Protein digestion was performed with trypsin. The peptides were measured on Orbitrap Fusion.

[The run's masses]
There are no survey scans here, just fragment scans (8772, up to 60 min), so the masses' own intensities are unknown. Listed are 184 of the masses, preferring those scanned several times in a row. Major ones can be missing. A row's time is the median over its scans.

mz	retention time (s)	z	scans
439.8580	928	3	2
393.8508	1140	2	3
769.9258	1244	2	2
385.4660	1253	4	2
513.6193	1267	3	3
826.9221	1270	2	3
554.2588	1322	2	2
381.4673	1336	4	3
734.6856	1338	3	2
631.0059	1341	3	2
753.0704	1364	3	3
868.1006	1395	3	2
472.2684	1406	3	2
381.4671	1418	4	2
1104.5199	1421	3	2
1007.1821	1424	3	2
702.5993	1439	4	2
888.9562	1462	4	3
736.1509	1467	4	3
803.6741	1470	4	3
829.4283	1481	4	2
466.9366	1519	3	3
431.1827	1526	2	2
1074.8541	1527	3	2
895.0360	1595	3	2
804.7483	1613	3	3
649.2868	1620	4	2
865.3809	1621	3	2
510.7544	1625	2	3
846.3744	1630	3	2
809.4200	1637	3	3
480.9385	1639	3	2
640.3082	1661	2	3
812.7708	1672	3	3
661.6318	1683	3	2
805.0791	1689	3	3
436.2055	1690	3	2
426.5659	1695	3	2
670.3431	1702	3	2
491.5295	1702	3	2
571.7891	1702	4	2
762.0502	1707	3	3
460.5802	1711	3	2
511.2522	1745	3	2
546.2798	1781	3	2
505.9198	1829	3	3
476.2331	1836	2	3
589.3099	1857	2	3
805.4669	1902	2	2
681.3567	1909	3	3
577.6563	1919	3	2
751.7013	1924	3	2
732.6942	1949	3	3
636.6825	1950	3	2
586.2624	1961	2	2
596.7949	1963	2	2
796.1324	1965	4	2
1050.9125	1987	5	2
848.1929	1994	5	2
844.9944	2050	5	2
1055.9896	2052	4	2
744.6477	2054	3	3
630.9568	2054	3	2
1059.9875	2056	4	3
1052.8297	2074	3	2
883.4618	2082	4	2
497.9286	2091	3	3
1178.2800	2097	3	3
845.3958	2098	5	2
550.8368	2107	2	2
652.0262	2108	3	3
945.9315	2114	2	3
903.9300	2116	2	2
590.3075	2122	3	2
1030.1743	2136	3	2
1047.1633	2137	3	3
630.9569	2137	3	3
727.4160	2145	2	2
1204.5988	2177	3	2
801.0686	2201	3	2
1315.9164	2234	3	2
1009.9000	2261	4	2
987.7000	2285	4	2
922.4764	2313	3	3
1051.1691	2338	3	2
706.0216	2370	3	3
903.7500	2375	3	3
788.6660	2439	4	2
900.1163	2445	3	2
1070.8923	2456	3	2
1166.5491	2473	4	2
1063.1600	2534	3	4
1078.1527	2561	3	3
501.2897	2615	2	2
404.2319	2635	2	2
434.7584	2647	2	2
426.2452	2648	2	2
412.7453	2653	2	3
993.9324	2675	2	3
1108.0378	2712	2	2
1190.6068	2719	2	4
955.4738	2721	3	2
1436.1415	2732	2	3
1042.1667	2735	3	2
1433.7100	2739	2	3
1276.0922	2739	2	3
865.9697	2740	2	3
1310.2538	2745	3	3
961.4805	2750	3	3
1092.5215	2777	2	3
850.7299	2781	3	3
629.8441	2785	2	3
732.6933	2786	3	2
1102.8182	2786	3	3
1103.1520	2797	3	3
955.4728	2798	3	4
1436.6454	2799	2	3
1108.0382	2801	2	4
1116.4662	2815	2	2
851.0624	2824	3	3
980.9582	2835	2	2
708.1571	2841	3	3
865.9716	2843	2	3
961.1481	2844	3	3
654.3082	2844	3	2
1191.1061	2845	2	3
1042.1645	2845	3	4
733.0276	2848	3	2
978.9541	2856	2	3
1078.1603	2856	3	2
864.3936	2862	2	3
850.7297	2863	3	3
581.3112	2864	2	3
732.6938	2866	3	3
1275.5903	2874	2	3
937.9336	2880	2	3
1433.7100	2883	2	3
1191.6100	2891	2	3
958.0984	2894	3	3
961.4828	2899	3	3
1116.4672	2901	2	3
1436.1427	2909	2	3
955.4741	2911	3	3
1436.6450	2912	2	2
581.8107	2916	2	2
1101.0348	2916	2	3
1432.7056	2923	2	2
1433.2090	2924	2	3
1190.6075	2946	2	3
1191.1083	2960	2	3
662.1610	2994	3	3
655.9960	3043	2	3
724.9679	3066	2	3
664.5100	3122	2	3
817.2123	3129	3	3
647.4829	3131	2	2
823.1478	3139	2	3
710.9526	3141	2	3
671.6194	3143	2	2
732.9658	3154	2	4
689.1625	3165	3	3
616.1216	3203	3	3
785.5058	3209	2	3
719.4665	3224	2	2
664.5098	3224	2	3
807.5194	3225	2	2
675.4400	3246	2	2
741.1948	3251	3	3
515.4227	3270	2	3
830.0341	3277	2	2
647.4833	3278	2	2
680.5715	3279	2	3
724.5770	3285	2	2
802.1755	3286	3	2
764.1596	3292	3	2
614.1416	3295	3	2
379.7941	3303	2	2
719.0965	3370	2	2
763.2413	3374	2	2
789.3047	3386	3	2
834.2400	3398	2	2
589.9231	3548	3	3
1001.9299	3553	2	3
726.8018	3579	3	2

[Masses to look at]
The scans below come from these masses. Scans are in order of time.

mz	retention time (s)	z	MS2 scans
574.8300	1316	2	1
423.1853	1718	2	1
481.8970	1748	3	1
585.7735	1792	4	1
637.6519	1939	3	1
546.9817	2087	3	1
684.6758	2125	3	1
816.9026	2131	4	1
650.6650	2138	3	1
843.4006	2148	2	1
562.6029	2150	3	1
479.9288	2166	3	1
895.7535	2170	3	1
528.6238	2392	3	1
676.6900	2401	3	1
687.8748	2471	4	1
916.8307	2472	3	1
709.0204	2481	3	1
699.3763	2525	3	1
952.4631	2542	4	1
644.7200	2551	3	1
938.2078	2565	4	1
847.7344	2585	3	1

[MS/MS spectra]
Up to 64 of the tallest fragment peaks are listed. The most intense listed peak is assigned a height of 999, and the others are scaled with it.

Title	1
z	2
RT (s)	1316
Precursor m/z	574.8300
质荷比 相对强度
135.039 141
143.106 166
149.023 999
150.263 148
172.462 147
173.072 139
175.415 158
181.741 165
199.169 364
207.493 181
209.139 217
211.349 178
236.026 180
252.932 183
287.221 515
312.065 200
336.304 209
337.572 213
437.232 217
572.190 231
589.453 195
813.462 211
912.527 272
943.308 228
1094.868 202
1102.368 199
Match: HVVGERPVQK
Match confidence: 0.60
Not ruled out: none found
Peaks accounted for:
y7	813.462
y8	912.527
a2	209.139

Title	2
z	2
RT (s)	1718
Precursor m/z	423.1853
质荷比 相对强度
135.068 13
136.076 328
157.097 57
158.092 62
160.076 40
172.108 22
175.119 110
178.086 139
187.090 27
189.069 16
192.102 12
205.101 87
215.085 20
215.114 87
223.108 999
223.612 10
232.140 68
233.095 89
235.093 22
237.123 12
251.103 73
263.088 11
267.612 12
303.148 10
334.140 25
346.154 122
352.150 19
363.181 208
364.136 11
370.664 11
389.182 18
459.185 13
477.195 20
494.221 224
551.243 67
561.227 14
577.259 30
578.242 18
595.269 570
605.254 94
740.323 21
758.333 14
Match: SYTMMGR
Match confidence: 0.99
Not ruled out: none found
Peaks accounted for:
y1	175.119
y2	232.140
y3	363.181
y4	494.221
y5	595.269
y6	758.333
b2	251.103
b3	352.150
y1-NH3	158.092
y2-NH3	215.114
y3-NH3	346.154
y4-NH3	477.195
y5-H2O	577.259
y5-NH3	578.242
y6-H2O	740.323
y6-H2O 2+	370.664
b2-H2O	233.095
b3-H2O	334.140
a2	223.108
MG internal	189.069
MM-CO internal	235.093
MM internal	263.088
TMM internal	364.136
Imm-Y	136.076

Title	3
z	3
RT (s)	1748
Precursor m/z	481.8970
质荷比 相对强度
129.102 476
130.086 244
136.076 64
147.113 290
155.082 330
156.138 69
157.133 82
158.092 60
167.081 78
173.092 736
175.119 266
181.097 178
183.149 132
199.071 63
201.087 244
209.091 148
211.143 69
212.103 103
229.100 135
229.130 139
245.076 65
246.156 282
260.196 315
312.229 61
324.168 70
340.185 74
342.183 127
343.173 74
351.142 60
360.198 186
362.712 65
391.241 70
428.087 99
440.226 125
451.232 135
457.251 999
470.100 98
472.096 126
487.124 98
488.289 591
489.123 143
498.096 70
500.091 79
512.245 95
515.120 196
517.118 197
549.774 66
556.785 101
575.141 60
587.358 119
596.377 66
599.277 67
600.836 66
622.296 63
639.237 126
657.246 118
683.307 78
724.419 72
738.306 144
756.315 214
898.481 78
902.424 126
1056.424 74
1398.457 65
Match: AEEDTSSHVPMLK
Match confidence: 0.99
Not ruled out: none found
Peaks accounted for:
y1	147.113
y2	260.196
y3	391.241
y4	488.289
y5	587.358
y6	724.419
y6 2+	362.712
y8	898.481
y11 2+	622.296
b2	201.087
y1-H2O	129.102
y1-NH3	130.086
a2	173.092
SHV internal	324.168
PML internal	342.183

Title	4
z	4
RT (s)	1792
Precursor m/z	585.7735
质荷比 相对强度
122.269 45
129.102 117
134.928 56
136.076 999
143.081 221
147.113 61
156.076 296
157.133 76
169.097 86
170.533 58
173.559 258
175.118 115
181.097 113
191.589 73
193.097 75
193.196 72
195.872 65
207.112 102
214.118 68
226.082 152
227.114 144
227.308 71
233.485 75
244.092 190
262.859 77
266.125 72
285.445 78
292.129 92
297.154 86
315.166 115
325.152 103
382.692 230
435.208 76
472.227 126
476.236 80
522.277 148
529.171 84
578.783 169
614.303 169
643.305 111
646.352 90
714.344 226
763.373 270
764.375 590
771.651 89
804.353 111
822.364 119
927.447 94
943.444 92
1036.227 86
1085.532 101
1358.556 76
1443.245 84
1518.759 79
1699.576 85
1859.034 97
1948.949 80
Match: AAATGYDTAYQAAAATQAAHAHAH
Match confidence: 0.99
Not ruled out: none found
Peaks accounted for:
y1	156.076
y2	227.114
y4	435.208
y6	643.305
y7	714.344
y9	943.444
y9 2+	472.227
y12 2+	578.783
y13 2+	614.303
b2	143.081
b3	214.118
b4	315.166
b9	822.364
b4-H2O	297.154
b9-H2O	804.353
YQ internal	292.129
Imm-Y	136.076

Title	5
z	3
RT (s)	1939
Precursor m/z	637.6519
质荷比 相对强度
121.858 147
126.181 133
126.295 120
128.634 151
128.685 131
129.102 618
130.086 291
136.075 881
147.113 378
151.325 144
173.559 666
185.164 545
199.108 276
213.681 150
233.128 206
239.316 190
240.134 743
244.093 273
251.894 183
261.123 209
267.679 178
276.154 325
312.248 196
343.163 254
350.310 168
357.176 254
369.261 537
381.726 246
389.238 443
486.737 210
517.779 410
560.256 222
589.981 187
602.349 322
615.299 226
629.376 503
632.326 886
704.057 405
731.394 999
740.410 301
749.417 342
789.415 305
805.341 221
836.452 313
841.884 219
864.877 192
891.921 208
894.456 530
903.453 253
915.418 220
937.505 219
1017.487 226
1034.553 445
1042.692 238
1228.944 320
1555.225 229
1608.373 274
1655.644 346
Match: LVRPYC[+57.0215]NNYVNELEK
Match confidence: 0.99
Not ruled out: none found
Peaks accounted for:
y1	147.113
y2	276.154
y3	389.238
y5	632.326
y6	731.394
y7	894.456
b3	369.261
b5	629.376
b6	789.415
b7	903.453
b8	1017.487
y1-H2O	129.102
y1-NH3	130.086
y5-NH3	615.299
a2	185.164
VNE internal	343.163
NEL internal	357.176
Imm-Y	136.075

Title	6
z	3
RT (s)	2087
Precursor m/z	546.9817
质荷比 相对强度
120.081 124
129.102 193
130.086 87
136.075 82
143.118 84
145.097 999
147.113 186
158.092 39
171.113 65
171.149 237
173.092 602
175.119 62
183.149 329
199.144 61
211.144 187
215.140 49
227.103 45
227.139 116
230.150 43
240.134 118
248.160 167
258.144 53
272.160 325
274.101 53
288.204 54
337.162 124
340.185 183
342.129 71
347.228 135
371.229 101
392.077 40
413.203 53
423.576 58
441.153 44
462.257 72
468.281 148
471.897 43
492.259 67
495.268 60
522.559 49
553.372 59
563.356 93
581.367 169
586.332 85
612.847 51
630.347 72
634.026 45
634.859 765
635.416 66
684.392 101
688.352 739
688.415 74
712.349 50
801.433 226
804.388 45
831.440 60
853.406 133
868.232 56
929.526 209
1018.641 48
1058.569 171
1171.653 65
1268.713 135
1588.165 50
Match: TAVVPLEKLPEDVTK
Match confidence: 0.99
Not ruled out: none found
Peaks accounted for:
y1	147.113
y2	248.160
y3	347.228
y4	462.257
y6	688.352
y7	801.433
y8	929.526
y9	1058.569
y10	1171.653
y10 2+	586.332
y11	1268.713
y11 2+	634.859
y12 2+	684.392
b2	173.092
b3	272.160
b4	371.229
b5	468.281
b6	581.367
y1-H2O	129.102
y1-NH3	130.086
y2-H2O	230.150
b6-H2O	563.356
a2	145.097
a6	553.372
AV-CO internal	143.118
AV internal	171.113
VV-CO internal	171.149
PL-CO internal	183.149
VV internal	199.144
PL internal	211.144
PE internal	227.103
EK-H2O internal	240.134
EK internal	258.144
PLE internal	340.185
PED internal	342.129

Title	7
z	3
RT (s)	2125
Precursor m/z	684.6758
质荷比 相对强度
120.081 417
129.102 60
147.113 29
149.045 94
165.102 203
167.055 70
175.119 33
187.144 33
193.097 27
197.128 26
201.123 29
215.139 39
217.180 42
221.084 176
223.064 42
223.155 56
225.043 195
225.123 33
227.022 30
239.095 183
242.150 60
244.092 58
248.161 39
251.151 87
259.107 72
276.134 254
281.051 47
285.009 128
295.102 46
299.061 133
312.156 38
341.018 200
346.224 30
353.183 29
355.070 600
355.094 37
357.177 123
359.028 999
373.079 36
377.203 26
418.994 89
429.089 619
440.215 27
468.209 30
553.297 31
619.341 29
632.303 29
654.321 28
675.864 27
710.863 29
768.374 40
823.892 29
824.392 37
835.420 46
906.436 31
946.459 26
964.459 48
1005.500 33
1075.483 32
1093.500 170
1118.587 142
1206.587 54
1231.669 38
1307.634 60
Match: FQIQDITIEETDNKETK
Match confidence: 0.99
Not ruled out: none found
Peaks accounted for:
y1	147.113
y2	248.161
y3	377.203
y5	619.341
y7	835.420
y8	964.459
y9	1093.500
y10	1206.587
y11	1307.634
y11 2+	654.321
y12 2+	710.863
y13 2+	768.374
b2	276.134
b5	632.303
y1-H2O	129.102
y9-H2O	1075.483
y14-NH3 2+	823.892
b2-NH3	259.107
IQD internal	357.177
Imm-F	120.081
y14-NH3 2+ iso1	824.392

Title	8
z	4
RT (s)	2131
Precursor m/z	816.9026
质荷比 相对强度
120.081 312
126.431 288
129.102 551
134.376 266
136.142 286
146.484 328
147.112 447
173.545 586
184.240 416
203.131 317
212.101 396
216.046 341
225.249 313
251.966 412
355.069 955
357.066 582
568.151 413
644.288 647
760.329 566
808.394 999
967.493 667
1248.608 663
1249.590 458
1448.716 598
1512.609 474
Match: FEKPNSSPNSLEPSTTVLSPYISHGC[+57.0215]LSSK picked at isotope +1
Match confidence: 0.60
Not ruled out: none found
Peaks accounted for:
y1	147.112
y11	1248.608
y13	1448.716
y18 2+	967.493
b15 2+	808.394
y1-H2O	129.102
Imm-F	120.081

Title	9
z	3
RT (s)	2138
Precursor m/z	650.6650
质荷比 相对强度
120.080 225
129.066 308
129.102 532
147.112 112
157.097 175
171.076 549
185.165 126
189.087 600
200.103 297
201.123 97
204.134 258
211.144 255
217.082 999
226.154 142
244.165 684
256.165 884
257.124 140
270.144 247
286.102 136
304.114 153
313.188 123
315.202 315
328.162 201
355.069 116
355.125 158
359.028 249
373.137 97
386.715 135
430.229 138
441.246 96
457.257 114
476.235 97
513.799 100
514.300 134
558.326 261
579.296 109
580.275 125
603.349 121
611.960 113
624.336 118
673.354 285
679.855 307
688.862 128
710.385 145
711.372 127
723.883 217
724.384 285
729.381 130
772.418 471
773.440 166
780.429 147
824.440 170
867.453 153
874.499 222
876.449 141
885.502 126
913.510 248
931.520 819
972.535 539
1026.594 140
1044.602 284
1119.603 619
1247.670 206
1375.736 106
Match: TDSSLAQQFSIVDKDAPK
Match confidence: 0.99
Not ruled out: none found
Peaks accounted for:
y1	147.112
y2	244.165
y3	315.202
y4	430.229
y5	558.326
y6	673.354
y7	772.418
y7 2+	386.715
y8	885.502
y9	972.535
y10	1119.603
y11	1247.670
y11 2+	624.336
y12	1375.736
y13 2+	723.883
y14 2+	780.429
y16 2+	867.453
b2	217.082
b3	304.114
y1-H2O	129.102
y2-H2O	226.154
y12-NH3 2+	679.855
b3-H2O	286.102
b4-H2O	373.137
a2	189.087
AQ internal	200.103
SL internal	201.123
QQ internal	257.124
LAQ internal	313.188
AQQ internal	328.162
LAQQ internal	441.246
Imm-F	120.080
y13 2+ iso1	724.384

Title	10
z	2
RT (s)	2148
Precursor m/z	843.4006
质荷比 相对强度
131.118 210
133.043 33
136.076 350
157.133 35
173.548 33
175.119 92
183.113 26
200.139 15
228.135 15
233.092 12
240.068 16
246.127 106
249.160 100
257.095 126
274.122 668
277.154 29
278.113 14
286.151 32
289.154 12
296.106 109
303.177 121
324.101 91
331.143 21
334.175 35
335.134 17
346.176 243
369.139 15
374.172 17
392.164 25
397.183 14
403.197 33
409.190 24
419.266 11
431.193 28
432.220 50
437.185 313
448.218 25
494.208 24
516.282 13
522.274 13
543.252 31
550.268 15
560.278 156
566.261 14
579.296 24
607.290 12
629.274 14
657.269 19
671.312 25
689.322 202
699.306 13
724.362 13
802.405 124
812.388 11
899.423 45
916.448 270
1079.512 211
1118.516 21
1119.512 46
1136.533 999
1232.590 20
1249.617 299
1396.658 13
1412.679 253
Match: LC[+57.0215]YIGYNIEQEQR
Match confidence: 0.99
Not ruled out: none found
Peaks accounted for:
y1	175.119
y2	303.177
y3	432.220
y4	560.278
y5	689.322
y6	802.405
y7	916.448
y8	1079.512
y9	1136.533
y10	1249.617
y11	1412.679
b2	274.122
b3	437.185
b4	550.268
b5	607.290
y2-NH3	286.151
y4-NH3	543.252
y5-H2O	671.312
y7-NH3	899.423
y9-H2O	1118.516
y9-NH3	1119.512
y10-NH3	1232.590
a2	246.127
a3	409.190
a4	522.274
a5	579.296
NI-CO internal	200.139
NI internal	228.135
YI-CO internal	249.160
YI internal	277.154
YN internal	278.113
C[+57.0215]Y-CO internal	296.106
C[+57.0215]Y internal	324.101
YIG internal	334.175
GYN internal	335.134
IGYN internal	448.218
C[+57.0215]YIG internal	494.208
Imm-C(cam)	133.043
Imm-Y	136.076

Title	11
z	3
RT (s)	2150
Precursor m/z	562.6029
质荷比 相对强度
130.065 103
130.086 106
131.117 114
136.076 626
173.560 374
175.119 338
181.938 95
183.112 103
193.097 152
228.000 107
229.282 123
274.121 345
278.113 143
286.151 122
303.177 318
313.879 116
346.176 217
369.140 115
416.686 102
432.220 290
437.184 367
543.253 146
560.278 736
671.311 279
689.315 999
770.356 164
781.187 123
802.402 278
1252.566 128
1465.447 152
The same neutral mass as scan 10, at another charge and at about the same time. Shared peaks include scan 10's b2, b3, y1, y2, y3, y4, y5 and y6.
Match: LC[+57.0215]YIGYNIEQEQR
Match confidence: 0.99
Not ruled out: none found
Peaks accounted for:
y1	175.119
y2	303.177
y3	432.220
y4	560.278
y5	689.315
y6	802.402
b2	274.121
b3	437.184
b6	770.356
y2-NH3	286.151
y4-NH3	543.253
y5-H2O	671.311
YN internal	278.113
Imm-Y	136.076

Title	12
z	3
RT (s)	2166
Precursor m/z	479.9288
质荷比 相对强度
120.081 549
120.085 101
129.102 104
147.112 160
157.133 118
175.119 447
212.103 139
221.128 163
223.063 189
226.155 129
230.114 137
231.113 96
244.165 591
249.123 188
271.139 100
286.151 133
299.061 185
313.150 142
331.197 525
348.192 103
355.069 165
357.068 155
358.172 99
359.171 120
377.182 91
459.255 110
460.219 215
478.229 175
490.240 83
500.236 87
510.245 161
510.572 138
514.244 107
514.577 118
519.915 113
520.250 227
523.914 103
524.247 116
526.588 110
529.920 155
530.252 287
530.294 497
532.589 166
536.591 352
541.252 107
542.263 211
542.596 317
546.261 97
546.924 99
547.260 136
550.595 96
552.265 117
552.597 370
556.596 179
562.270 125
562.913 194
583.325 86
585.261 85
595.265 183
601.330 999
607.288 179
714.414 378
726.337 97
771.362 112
Match: FTQTFVLAAQSPK
Match confidence: 0.99
Not ruled out: none found
Peaks accounted for:
y1	147.112
y2	244.165
y3	331.197
y4	459.255
y5	530.294
y6	601.330
y7	714.414
b2	249.123
b3	377.182
b4	478.229
y1-H2O	129.102
y2-H2O	226.155
y6-H2O	583.325
b2-H2O	231.113
b3-H2O	359.171
b4-H2O	460.219
b5-H2O	607.288
a2	221.128
TQ-H2O internal	212.103
TQ internal	230.114
AAQ internal	271.139
QSP internal	313.150
TFV internal	348.192
AAQS internal	358.172
Imm-F	120.081

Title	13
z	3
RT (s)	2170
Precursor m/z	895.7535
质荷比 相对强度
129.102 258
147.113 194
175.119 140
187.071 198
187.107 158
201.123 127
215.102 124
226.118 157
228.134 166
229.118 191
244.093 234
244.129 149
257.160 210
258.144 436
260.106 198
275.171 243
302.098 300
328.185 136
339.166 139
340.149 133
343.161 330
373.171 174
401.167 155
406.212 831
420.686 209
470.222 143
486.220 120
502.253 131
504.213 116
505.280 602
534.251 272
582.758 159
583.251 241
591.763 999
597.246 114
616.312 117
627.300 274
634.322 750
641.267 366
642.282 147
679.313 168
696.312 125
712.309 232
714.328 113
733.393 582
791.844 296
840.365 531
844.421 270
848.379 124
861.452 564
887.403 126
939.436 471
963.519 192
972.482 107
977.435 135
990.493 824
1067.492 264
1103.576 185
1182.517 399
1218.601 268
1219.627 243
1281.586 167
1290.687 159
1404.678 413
Match: DKEMHAQVQDVGEDLEQVEVMQK
Match confidence: 0.99
Not ruled out: none found
Peaks accounted for:
y1	147.113
y2	275.171
y3	406.212
y4	505.280
y5	634.322
y6	733.393
y7	861.452
y8	990.493
y9	1103.576
y10	1218.601
y12	1404.678
b2	244.129
b3	373.171
b4	504.213
b5	641.267
b6	712.309
b7	840.365
b7 2+	420.686
b8	939.436
b8 2+	470.222
b9	1067.492
b9 2+	534.251
b10	1182.517
b10 2+	591.763
b11	1281.586
b14 2+	791.844
b15 2+	848.379
y1-H2O	129.102
y2-H2O	257.160
y2-NH3	258.144
y5-H2O	616.312
y7-NH3	844.421
y8-H2O	972.482
b2-H2O	226.118
b10-H2O 2+	582.758
b10-NH3 2+	583.251
GE internal	187.071
DV-CO internal	187.107
DL-CO internal	201.123
DV internal	215.102
QV internal	228.134
DL internal	229.118
QD internal	244.093
MQ internal	260.106
GED internal	302.098
VEV internal	328.185
VQD internal	343.161
DVGE internal	401.167
DLEQ internal	486.220

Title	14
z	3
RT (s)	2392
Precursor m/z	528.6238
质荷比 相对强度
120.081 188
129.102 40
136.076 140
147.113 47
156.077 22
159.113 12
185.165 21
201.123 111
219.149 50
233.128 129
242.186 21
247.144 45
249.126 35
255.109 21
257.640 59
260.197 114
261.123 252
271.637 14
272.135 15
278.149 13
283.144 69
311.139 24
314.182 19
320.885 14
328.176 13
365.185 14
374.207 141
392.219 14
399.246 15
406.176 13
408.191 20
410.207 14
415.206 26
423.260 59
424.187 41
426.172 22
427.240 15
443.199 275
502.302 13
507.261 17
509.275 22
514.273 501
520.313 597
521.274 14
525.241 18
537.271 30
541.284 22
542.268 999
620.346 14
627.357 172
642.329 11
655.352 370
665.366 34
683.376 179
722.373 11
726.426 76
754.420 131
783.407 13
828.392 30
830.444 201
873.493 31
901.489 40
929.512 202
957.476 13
Match: DRGNVIVFYPYLK
Match confidence: 0.99
Not ruled out: none found
Peaks accounted for:
y1	147.113
y2	260.197
y3	423.260
y4	520.313
y5	683.376
y6	830.444
y7	929.512
b2	272.135
b4	443.199
b5	542.268
b5 2+	271.637
b6	655.352
b6 2+	328.176
b7	754.420
b8	901.489
y1-H2O	129.102
y2-H2O	242.186
y4-H2O	502.302
b2-NH3	255.109
b3-H2O 2+	156.077
b4-NH3	426.172
b5-NH3	525.241
a4	415.206
a5	514.273
a6	627.357
a7	726.426
a8	873.493
VF-CO internal	219.149
YP-CO internal	233.128
VF internal	247.144
YP internal	261.123
FY-CO internal	283.144
FY internal	311.139
PYL internal	374.207
FYP internal	408.191
VFY internal	410.207
YPY internal	424.187
RGNV internal	427.240
VFYP internal	507.261
YPYL internal	537.271
Imm-F	120.081
Imm-Y	136.076

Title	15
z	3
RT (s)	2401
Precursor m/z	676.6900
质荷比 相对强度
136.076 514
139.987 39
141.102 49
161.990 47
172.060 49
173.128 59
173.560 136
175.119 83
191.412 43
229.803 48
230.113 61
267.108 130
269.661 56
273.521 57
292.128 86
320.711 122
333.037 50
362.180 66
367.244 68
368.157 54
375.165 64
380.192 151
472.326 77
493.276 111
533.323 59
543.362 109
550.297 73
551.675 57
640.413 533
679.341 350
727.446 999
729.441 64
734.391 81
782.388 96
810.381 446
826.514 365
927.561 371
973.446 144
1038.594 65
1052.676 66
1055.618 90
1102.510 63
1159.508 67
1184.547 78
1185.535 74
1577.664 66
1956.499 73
Match: HELLGEMYQTVSPALIAR
Match confidence: 0.99
Not ruled out: none found
Peaks accounted for:
y1	175.119
y4	472.326
y5	543.362
y6	640.413
y6 2+	320.711
y7	727.446
y8	826.514
y9	927.561
y10	1055.618
b2	267.108
b3	380.192
b4	493.276
b5	550.297
b6	679.341
b7	810.381
b8	973.446
y10-NH3	1038.594
b3-H2O	362.180
b10-H2O	1184.547
a7	782.388
QT internal	230.113
YQ internal	292.128
Imm-Y	136.076

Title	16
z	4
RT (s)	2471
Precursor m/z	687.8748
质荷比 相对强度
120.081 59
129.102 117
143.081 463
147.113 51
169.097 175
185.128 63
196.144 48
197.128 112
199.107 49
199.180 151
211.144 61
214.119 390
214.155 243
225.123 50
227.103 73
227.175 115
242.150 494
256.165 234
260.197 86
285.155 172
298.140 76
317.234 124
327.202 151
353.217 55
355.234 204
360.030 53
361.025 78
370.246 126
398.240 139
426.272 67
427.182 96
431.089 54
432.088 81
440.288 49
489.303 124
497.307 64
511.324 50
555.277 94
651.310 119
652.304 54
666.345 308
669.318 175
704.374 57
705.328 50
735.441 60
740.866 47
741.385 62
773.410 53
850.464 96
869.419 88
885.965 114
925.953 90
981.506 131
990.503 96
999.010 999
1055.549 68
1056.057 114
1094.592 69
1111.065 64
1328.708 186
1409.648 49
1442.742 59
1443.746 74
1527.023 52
Match: AAAALLQIPEAEKNPHLMDFVTQIK
Match confidence: 0.99
Not ruled out: none found
Peaks accounted for:
y1	147.113
y2	260.197
y4	489.303
y6	735.441
y7	850.464
y8	981.506
y9	1094.592
y11	1328.708
y12	1442.742
y15 2+	885.965
y17 2+	999.010
y17 3+	666.345
y18 2+	1055.549
b2	143.081
b3	214.119
b4	285.155
b5	398.240
b6	511.324
y1-H2O	129.102
y3-H2O	370.246
y17-NH3 2+	990.503
y19-NH3 2+	1111.065
AL internal	185.128
PE-CO internal	199.107
LL-CO internal	199.180
IP internal	211.144
LQ-CO internal	214.155
PE internal	227.103
LL internal	227.175
LQ internal	242.150
AAL internal	256.165
PEA internal	298.140
AAAL internal	327.202
LLQ internal	355.234
ALLQ internal	426.272
PEAE internal	427.182
PEAEK internal	555.277
PEAEKN internal	669.318
Imm-F	120.081
y18 2+ iso1	1056.057
y12 iso1	1443.746

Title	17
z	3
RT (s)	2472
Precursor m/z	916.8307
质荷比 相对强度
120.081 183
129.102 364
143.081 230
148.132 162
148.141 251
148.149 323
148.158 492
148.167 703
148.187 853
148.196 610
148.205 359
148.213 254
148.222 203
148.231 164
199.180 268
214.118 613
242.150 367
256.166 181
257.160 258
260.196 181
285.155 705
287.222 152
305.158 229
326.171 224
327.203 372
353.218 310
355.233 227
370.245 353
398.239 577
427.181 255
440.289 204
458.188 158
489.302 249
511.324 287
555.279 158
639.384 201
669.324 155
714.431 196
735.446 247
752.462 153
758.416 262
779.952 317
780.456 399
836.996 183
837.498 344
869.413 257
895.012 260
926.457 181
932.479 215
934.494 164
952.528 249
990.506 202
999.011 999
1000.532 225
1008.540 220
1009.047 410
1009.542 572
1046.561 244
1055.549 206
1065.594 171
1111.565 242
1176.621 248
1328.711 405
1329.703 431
The same neutral mass as scan 16, at another charge and at about the same time. The peaks in common include that scan's b5, b6, y2, y4, y6, y11, y17 2+ and y18 2+.
Match: AAAALLQIPEAEKNPHLMDFVTQIK
Match confidence: 0.90
Not ruled out: none found
Peaks accounted for:
y2	260.196
y4	489.302
y6	735.446
y11	1328.711
y17 2+	999.011
y18 2+	1055.549
b2	143.081
b3	214.118
b4	285.155
b5	398.239
b6	511.324
b7	639.384
b8	752.462
y1-H2O	129.102
y3-H2O	370.245
y17-NH3 2+	990.506
a4	257.160
AAL internal	256.166
AAAL internal	327.203
LLQ internal	355.233
PEAE internal	427.181
PEAEK internal	555.279
PEAEKN internal	669.324
Imm-F	120.081
y11 iso1	1329.703

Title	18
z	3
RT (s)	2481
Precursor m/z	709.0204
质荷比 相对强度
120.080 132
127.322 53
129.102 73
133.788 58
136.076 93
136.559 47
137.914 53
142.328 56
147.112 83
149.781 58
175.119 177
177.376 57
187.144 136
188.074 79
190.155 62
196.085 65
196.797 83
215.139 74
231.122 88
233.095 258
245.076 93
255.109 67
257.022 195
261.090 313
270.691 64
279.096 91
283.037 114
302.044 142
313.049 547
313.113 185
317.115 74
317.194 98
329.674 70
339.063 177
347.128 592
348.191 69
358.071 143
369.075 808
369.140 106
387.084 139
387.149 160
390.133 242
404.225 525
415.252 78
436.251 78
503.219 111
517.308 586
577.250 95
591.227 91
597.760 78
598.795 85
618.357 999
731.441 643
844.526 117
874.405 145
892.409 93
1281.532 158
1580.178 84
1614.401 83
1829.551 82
Match: MEEIQKDYDELLTLSAAR
Match confidence: 0.99
Not ruled out: none found
Peaks accounted for:
y1	175.119
y3	317.194
y4	404.225
y5	517.308
y6	618.357
y7	731.441
y8	844.526
b2	261.090
b3	390.133
b4	503.219
b7	874.405
b10	1281.532
a2	233.095
LT-CO internal	187.144
LT internal	215.139
DE internal	245.076
DY internal	279.096
LTLS internal	415.252
Imm-Y	136.076

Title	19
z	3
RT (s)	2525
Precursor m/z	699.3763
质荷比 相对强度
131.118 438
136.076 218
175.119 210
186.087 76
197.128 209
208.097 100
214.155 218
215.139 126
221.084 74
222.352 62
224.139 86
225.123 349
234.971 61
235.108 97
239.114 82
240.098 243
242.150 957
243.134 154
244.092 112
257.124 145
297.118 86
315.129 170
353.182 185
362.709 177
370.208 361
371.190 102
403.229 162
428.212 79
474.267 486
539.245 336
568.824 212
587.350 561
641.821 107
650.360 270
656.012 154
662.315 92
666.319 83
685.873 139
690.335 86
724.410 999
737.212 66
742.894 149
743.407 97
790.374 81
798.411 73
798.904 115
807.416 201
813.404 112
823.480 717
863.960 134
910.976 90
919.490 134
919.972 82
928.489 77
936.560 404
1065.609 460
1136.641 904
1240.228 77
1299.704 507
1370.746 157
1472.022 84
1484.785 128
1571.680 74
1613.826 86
Match: IQQLENAYAELVHLAVER
Match confidence: 0.99
Not ruled out: none found
Peaks accounted for:
y1	175.119
y3	403.229
y4	474.267
y5	587.350
y6	724.410
y6 2+	362.709
y7	823.480
y8	936.560
y9	1065.609
y10	1136.641
y10 2+	568.824
y11	1299.704
y11 2+	650.360
y12	1370.746
y12 2+	685.873
y13	1484.785
y13 2+	742.894
y14	1613.826
y14 2+	807.416
y15 2+	863.960
b2	242.150
b3	370.208
y14-H2O 2+	798.411
y14-NH3 2+	798.904
b2-H2O	224.139
b2-NH3	225.123
b3-NH3	353.182
a2	214.155
NA internal	186.087
LE-CO internal	215.139
AY internal	235.108
LE internal	243.134
EN internal	244.092
QQ internal	257.124
ENA-H2O internal	297.118
ENA internal	315.129
QLE internal	371.190
LENA internal	428.212
Imm-Y	136.076

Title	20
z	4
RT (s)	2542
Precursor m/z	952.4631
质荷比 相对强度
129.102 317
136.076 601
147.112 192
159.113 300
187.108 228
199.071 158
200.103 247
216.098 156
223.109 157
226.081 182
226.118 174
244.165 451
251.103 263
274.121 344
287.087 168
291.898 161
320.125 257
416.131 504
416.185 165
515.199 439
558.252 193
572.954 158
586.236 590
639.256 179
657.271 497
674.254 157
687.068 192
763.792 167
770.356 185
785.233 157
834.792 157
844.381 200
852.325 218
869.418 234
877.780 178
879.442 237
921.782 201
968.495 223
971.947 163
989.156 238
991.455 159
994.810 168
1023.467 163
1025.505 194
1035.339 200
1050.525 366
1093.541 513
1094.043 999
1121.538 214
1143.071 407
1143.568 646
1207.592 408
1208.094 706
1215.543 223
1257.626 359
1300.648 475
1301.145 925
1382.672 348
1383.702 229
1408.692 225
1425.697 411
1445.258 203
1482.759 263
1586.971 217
Match: VSENQSAQLSYSVEVSYMEIYC[+57.0215]ERVRDLLNPK
Match confidence: 0.90
Not ruled out: none found
Peaks accounted for:
y1	147.112
y2	244.165
y15 2+	968.495
y17 2+	1093.541
y18 2+	1143.071
y19 2+	1207.592
y21 2+	1300.648
y22 3+	921.782
y23 2+	1425.697
b2	187.108
b5	558.252
b8	844.381
y1-H2O	129.102
a2	159.113
Imm-Y	136.076
y17 2+ iso1	1094.043
y18 2+ iso1	1143.568
y19 2+ iso1	1208.094
y21 2+ iso1	1301.145

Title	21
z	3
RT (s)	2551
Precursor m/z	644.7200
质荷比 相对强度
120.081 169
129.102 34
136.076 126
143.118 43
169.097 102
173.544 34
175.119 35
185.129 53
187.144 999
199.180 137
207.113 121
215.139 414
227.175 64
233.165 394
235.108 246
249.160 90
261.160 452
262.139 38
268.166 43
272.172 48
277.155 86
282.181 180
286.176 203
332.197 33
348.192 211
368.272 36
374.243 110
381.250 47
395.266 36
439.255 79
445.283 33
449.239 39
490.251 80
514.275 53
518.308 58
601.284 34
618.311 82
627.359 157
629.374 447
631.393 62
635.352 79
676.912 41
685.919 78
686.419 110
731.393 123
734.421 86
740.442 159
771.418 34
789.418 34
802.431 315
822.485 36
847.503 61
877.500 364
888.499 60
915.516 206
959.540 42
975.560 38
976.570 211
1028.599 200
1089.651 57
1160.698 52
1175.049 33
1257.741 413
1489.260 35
Match: TLAYILPAIVHIINQPR
Match confidence: 0.99
Not ruled out: none found
Peaks accounted for:
y1	175.119
y2	272.172
y4	514.275
y5	627.359
y6	740.442
y7	877.500
y7 2+	439.255
y8	976.570
y9	1089.651
y10	1160.698
y11	1257.741
y11 2+	629.374
y12 2+	685.919
b2	215.139
b3	286.176
b4	449.239
y8-NH3	959.540
b3-H2O	268.166
b15-NH3 2+	822.485
a2	187.144
PA internal	169.097
LA internal	185.129
IL-CO internal	199.180
AY-CO internal	207.113
IL internal	227.175
AY internal	235.108
YI-CO internal	249.160
YI internal	277.155
LPA internal	282.181
LAY internal	348.192
PAIV internal	381.250
ILPA internal	395.266
PAIVH internal	518.308
PAIVHI internal	631.393
Imm-Y	136.076
y12 2+ iso1	686.419

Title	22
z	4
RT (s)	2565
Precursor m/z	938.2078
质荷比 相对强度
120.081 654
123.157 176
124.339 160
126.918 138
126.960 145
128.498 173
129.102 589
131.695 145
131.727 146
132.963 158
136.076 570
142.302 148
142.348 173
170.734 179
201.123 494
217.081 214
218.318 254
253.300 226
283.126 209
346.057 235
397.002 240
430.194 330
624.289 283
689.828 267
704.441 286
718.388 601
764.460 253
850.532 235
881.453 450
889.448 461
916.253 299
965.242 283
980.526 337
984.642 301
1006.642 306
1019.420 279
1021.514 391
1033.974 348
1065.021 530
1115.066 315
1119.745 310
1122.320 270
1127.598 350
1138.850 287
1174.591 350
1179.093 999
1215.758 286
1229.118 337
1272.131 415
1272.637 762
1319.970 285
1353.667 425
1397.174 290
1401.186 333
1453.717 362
Compared with scan 20, this peptide measures about 57.02 Da lighter. Moved by the same mass, divided by the ion's charge: scan 20's y17 2+ to 1065.021, y19 2+ to 1179.093, y21 2+ to 1272.131, y23 2+ to 1397.174.
Match: VSENQSAQLSYSVEVSYMEIYCERVRDLLNPK
Match confidence: 0.90
Not ruled out: none found
Peaks accounted for:
y16 2+	1021.514
y17 2+	1065.021
y19 2+	1179.093
y21 2+	1272.131
y22 2+	1353.667
y23 2+	1397.174
y24 2+	1453.717
b4	430.194
y1-H2O	129.102
Imm-Y	136.076
y21 2+ iso1	1272.637

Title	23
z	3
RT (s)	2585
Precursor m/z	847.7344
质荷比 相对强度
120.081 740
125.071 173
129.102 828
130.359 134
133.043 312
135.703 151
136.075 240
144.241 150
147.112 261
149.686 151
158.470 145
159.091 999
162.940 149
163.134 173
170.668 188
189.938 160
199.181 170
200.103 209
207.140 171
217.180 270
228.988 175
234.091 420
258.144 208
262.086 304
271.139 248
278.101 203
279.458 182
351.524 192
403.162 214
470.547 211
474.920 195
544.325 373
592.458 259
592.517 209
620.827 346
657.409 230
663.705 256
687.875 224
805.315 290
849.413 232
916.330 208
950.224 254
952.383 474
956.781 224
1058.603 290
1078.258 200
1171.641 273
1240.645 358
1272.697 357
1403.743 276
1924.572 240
Match: C[+57.0215]TDSAAQAFWMTNASELLHFLK
Match confidence: 0.90
Not ruled out: none found
Peaks accounted for:
y1	147.112
y4	544.325
y5	657.409
y10	1171.641
y11	1272.697
y12	1403.743
b2	262.086
b8	805.315
b9	952.383
y1-H2O	129.102
a1	133.043
a2	234.091
AAQ internal	271.139
Imm-F	120.081
Imm-W	159.091

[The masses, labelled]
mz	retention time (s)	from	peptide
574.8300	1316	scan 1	HVVGERPVQK (uncertain)
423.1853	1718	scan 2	SYTMMGR
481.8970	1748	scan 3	AEEDTSSHVPMLK
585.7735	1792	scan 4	AAATGYDTAYQAAAATQAAHAHAH
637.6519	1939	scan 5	LVRPYC[+57.0215]NNYVNELEK
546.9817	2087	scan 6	TAVVPLEKLPEDVTK
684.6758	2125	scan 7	FQIQDITIEETDNKETK
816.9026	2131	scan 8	FEKPNSSPNSLEPSTTVLSPYISHGC[+57.0215]LSSK picked at isotope +1 (uncertain)
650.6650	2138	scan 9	TDSSLAQQFSIVDKDAPK
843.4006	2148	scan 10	LC[+57.0215]YIGYNIEQEQR
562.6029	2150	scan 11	LC[+57.0215]YIGYNIEQEQR
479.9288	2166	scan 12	FTQTFVLAAQSPK
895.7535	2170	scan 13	DKEMHAQVQDVGEDLEQVEVMQK
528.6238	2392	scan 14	DRGNVIVFYPYLK
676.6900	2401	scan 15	HELLGEMYQTVSPALIAR
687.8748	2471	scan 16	AAAALLQIPEAEKNPHLMDFVTQIK
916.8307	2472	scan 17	AAAALLQIPEAEKNPHLMDFVTQIK
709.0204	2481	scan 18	MEEIQKDYDELLTLSAAR
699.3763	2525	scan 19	IQQLENAYAELVHLAVER
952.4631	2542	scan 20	VSENQSAQLSYSVEVSYMEIYC[+57.0215]ERVRDLLNPK
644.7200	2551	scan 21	TLAYILPAIVHIINQPR
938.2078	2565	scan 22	VSENQSAQLSYSVEVSYMEIYCERVRDLLNPK
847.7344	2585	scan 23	C[+57.0215]TDSAAQAFWMTNASELLHFLK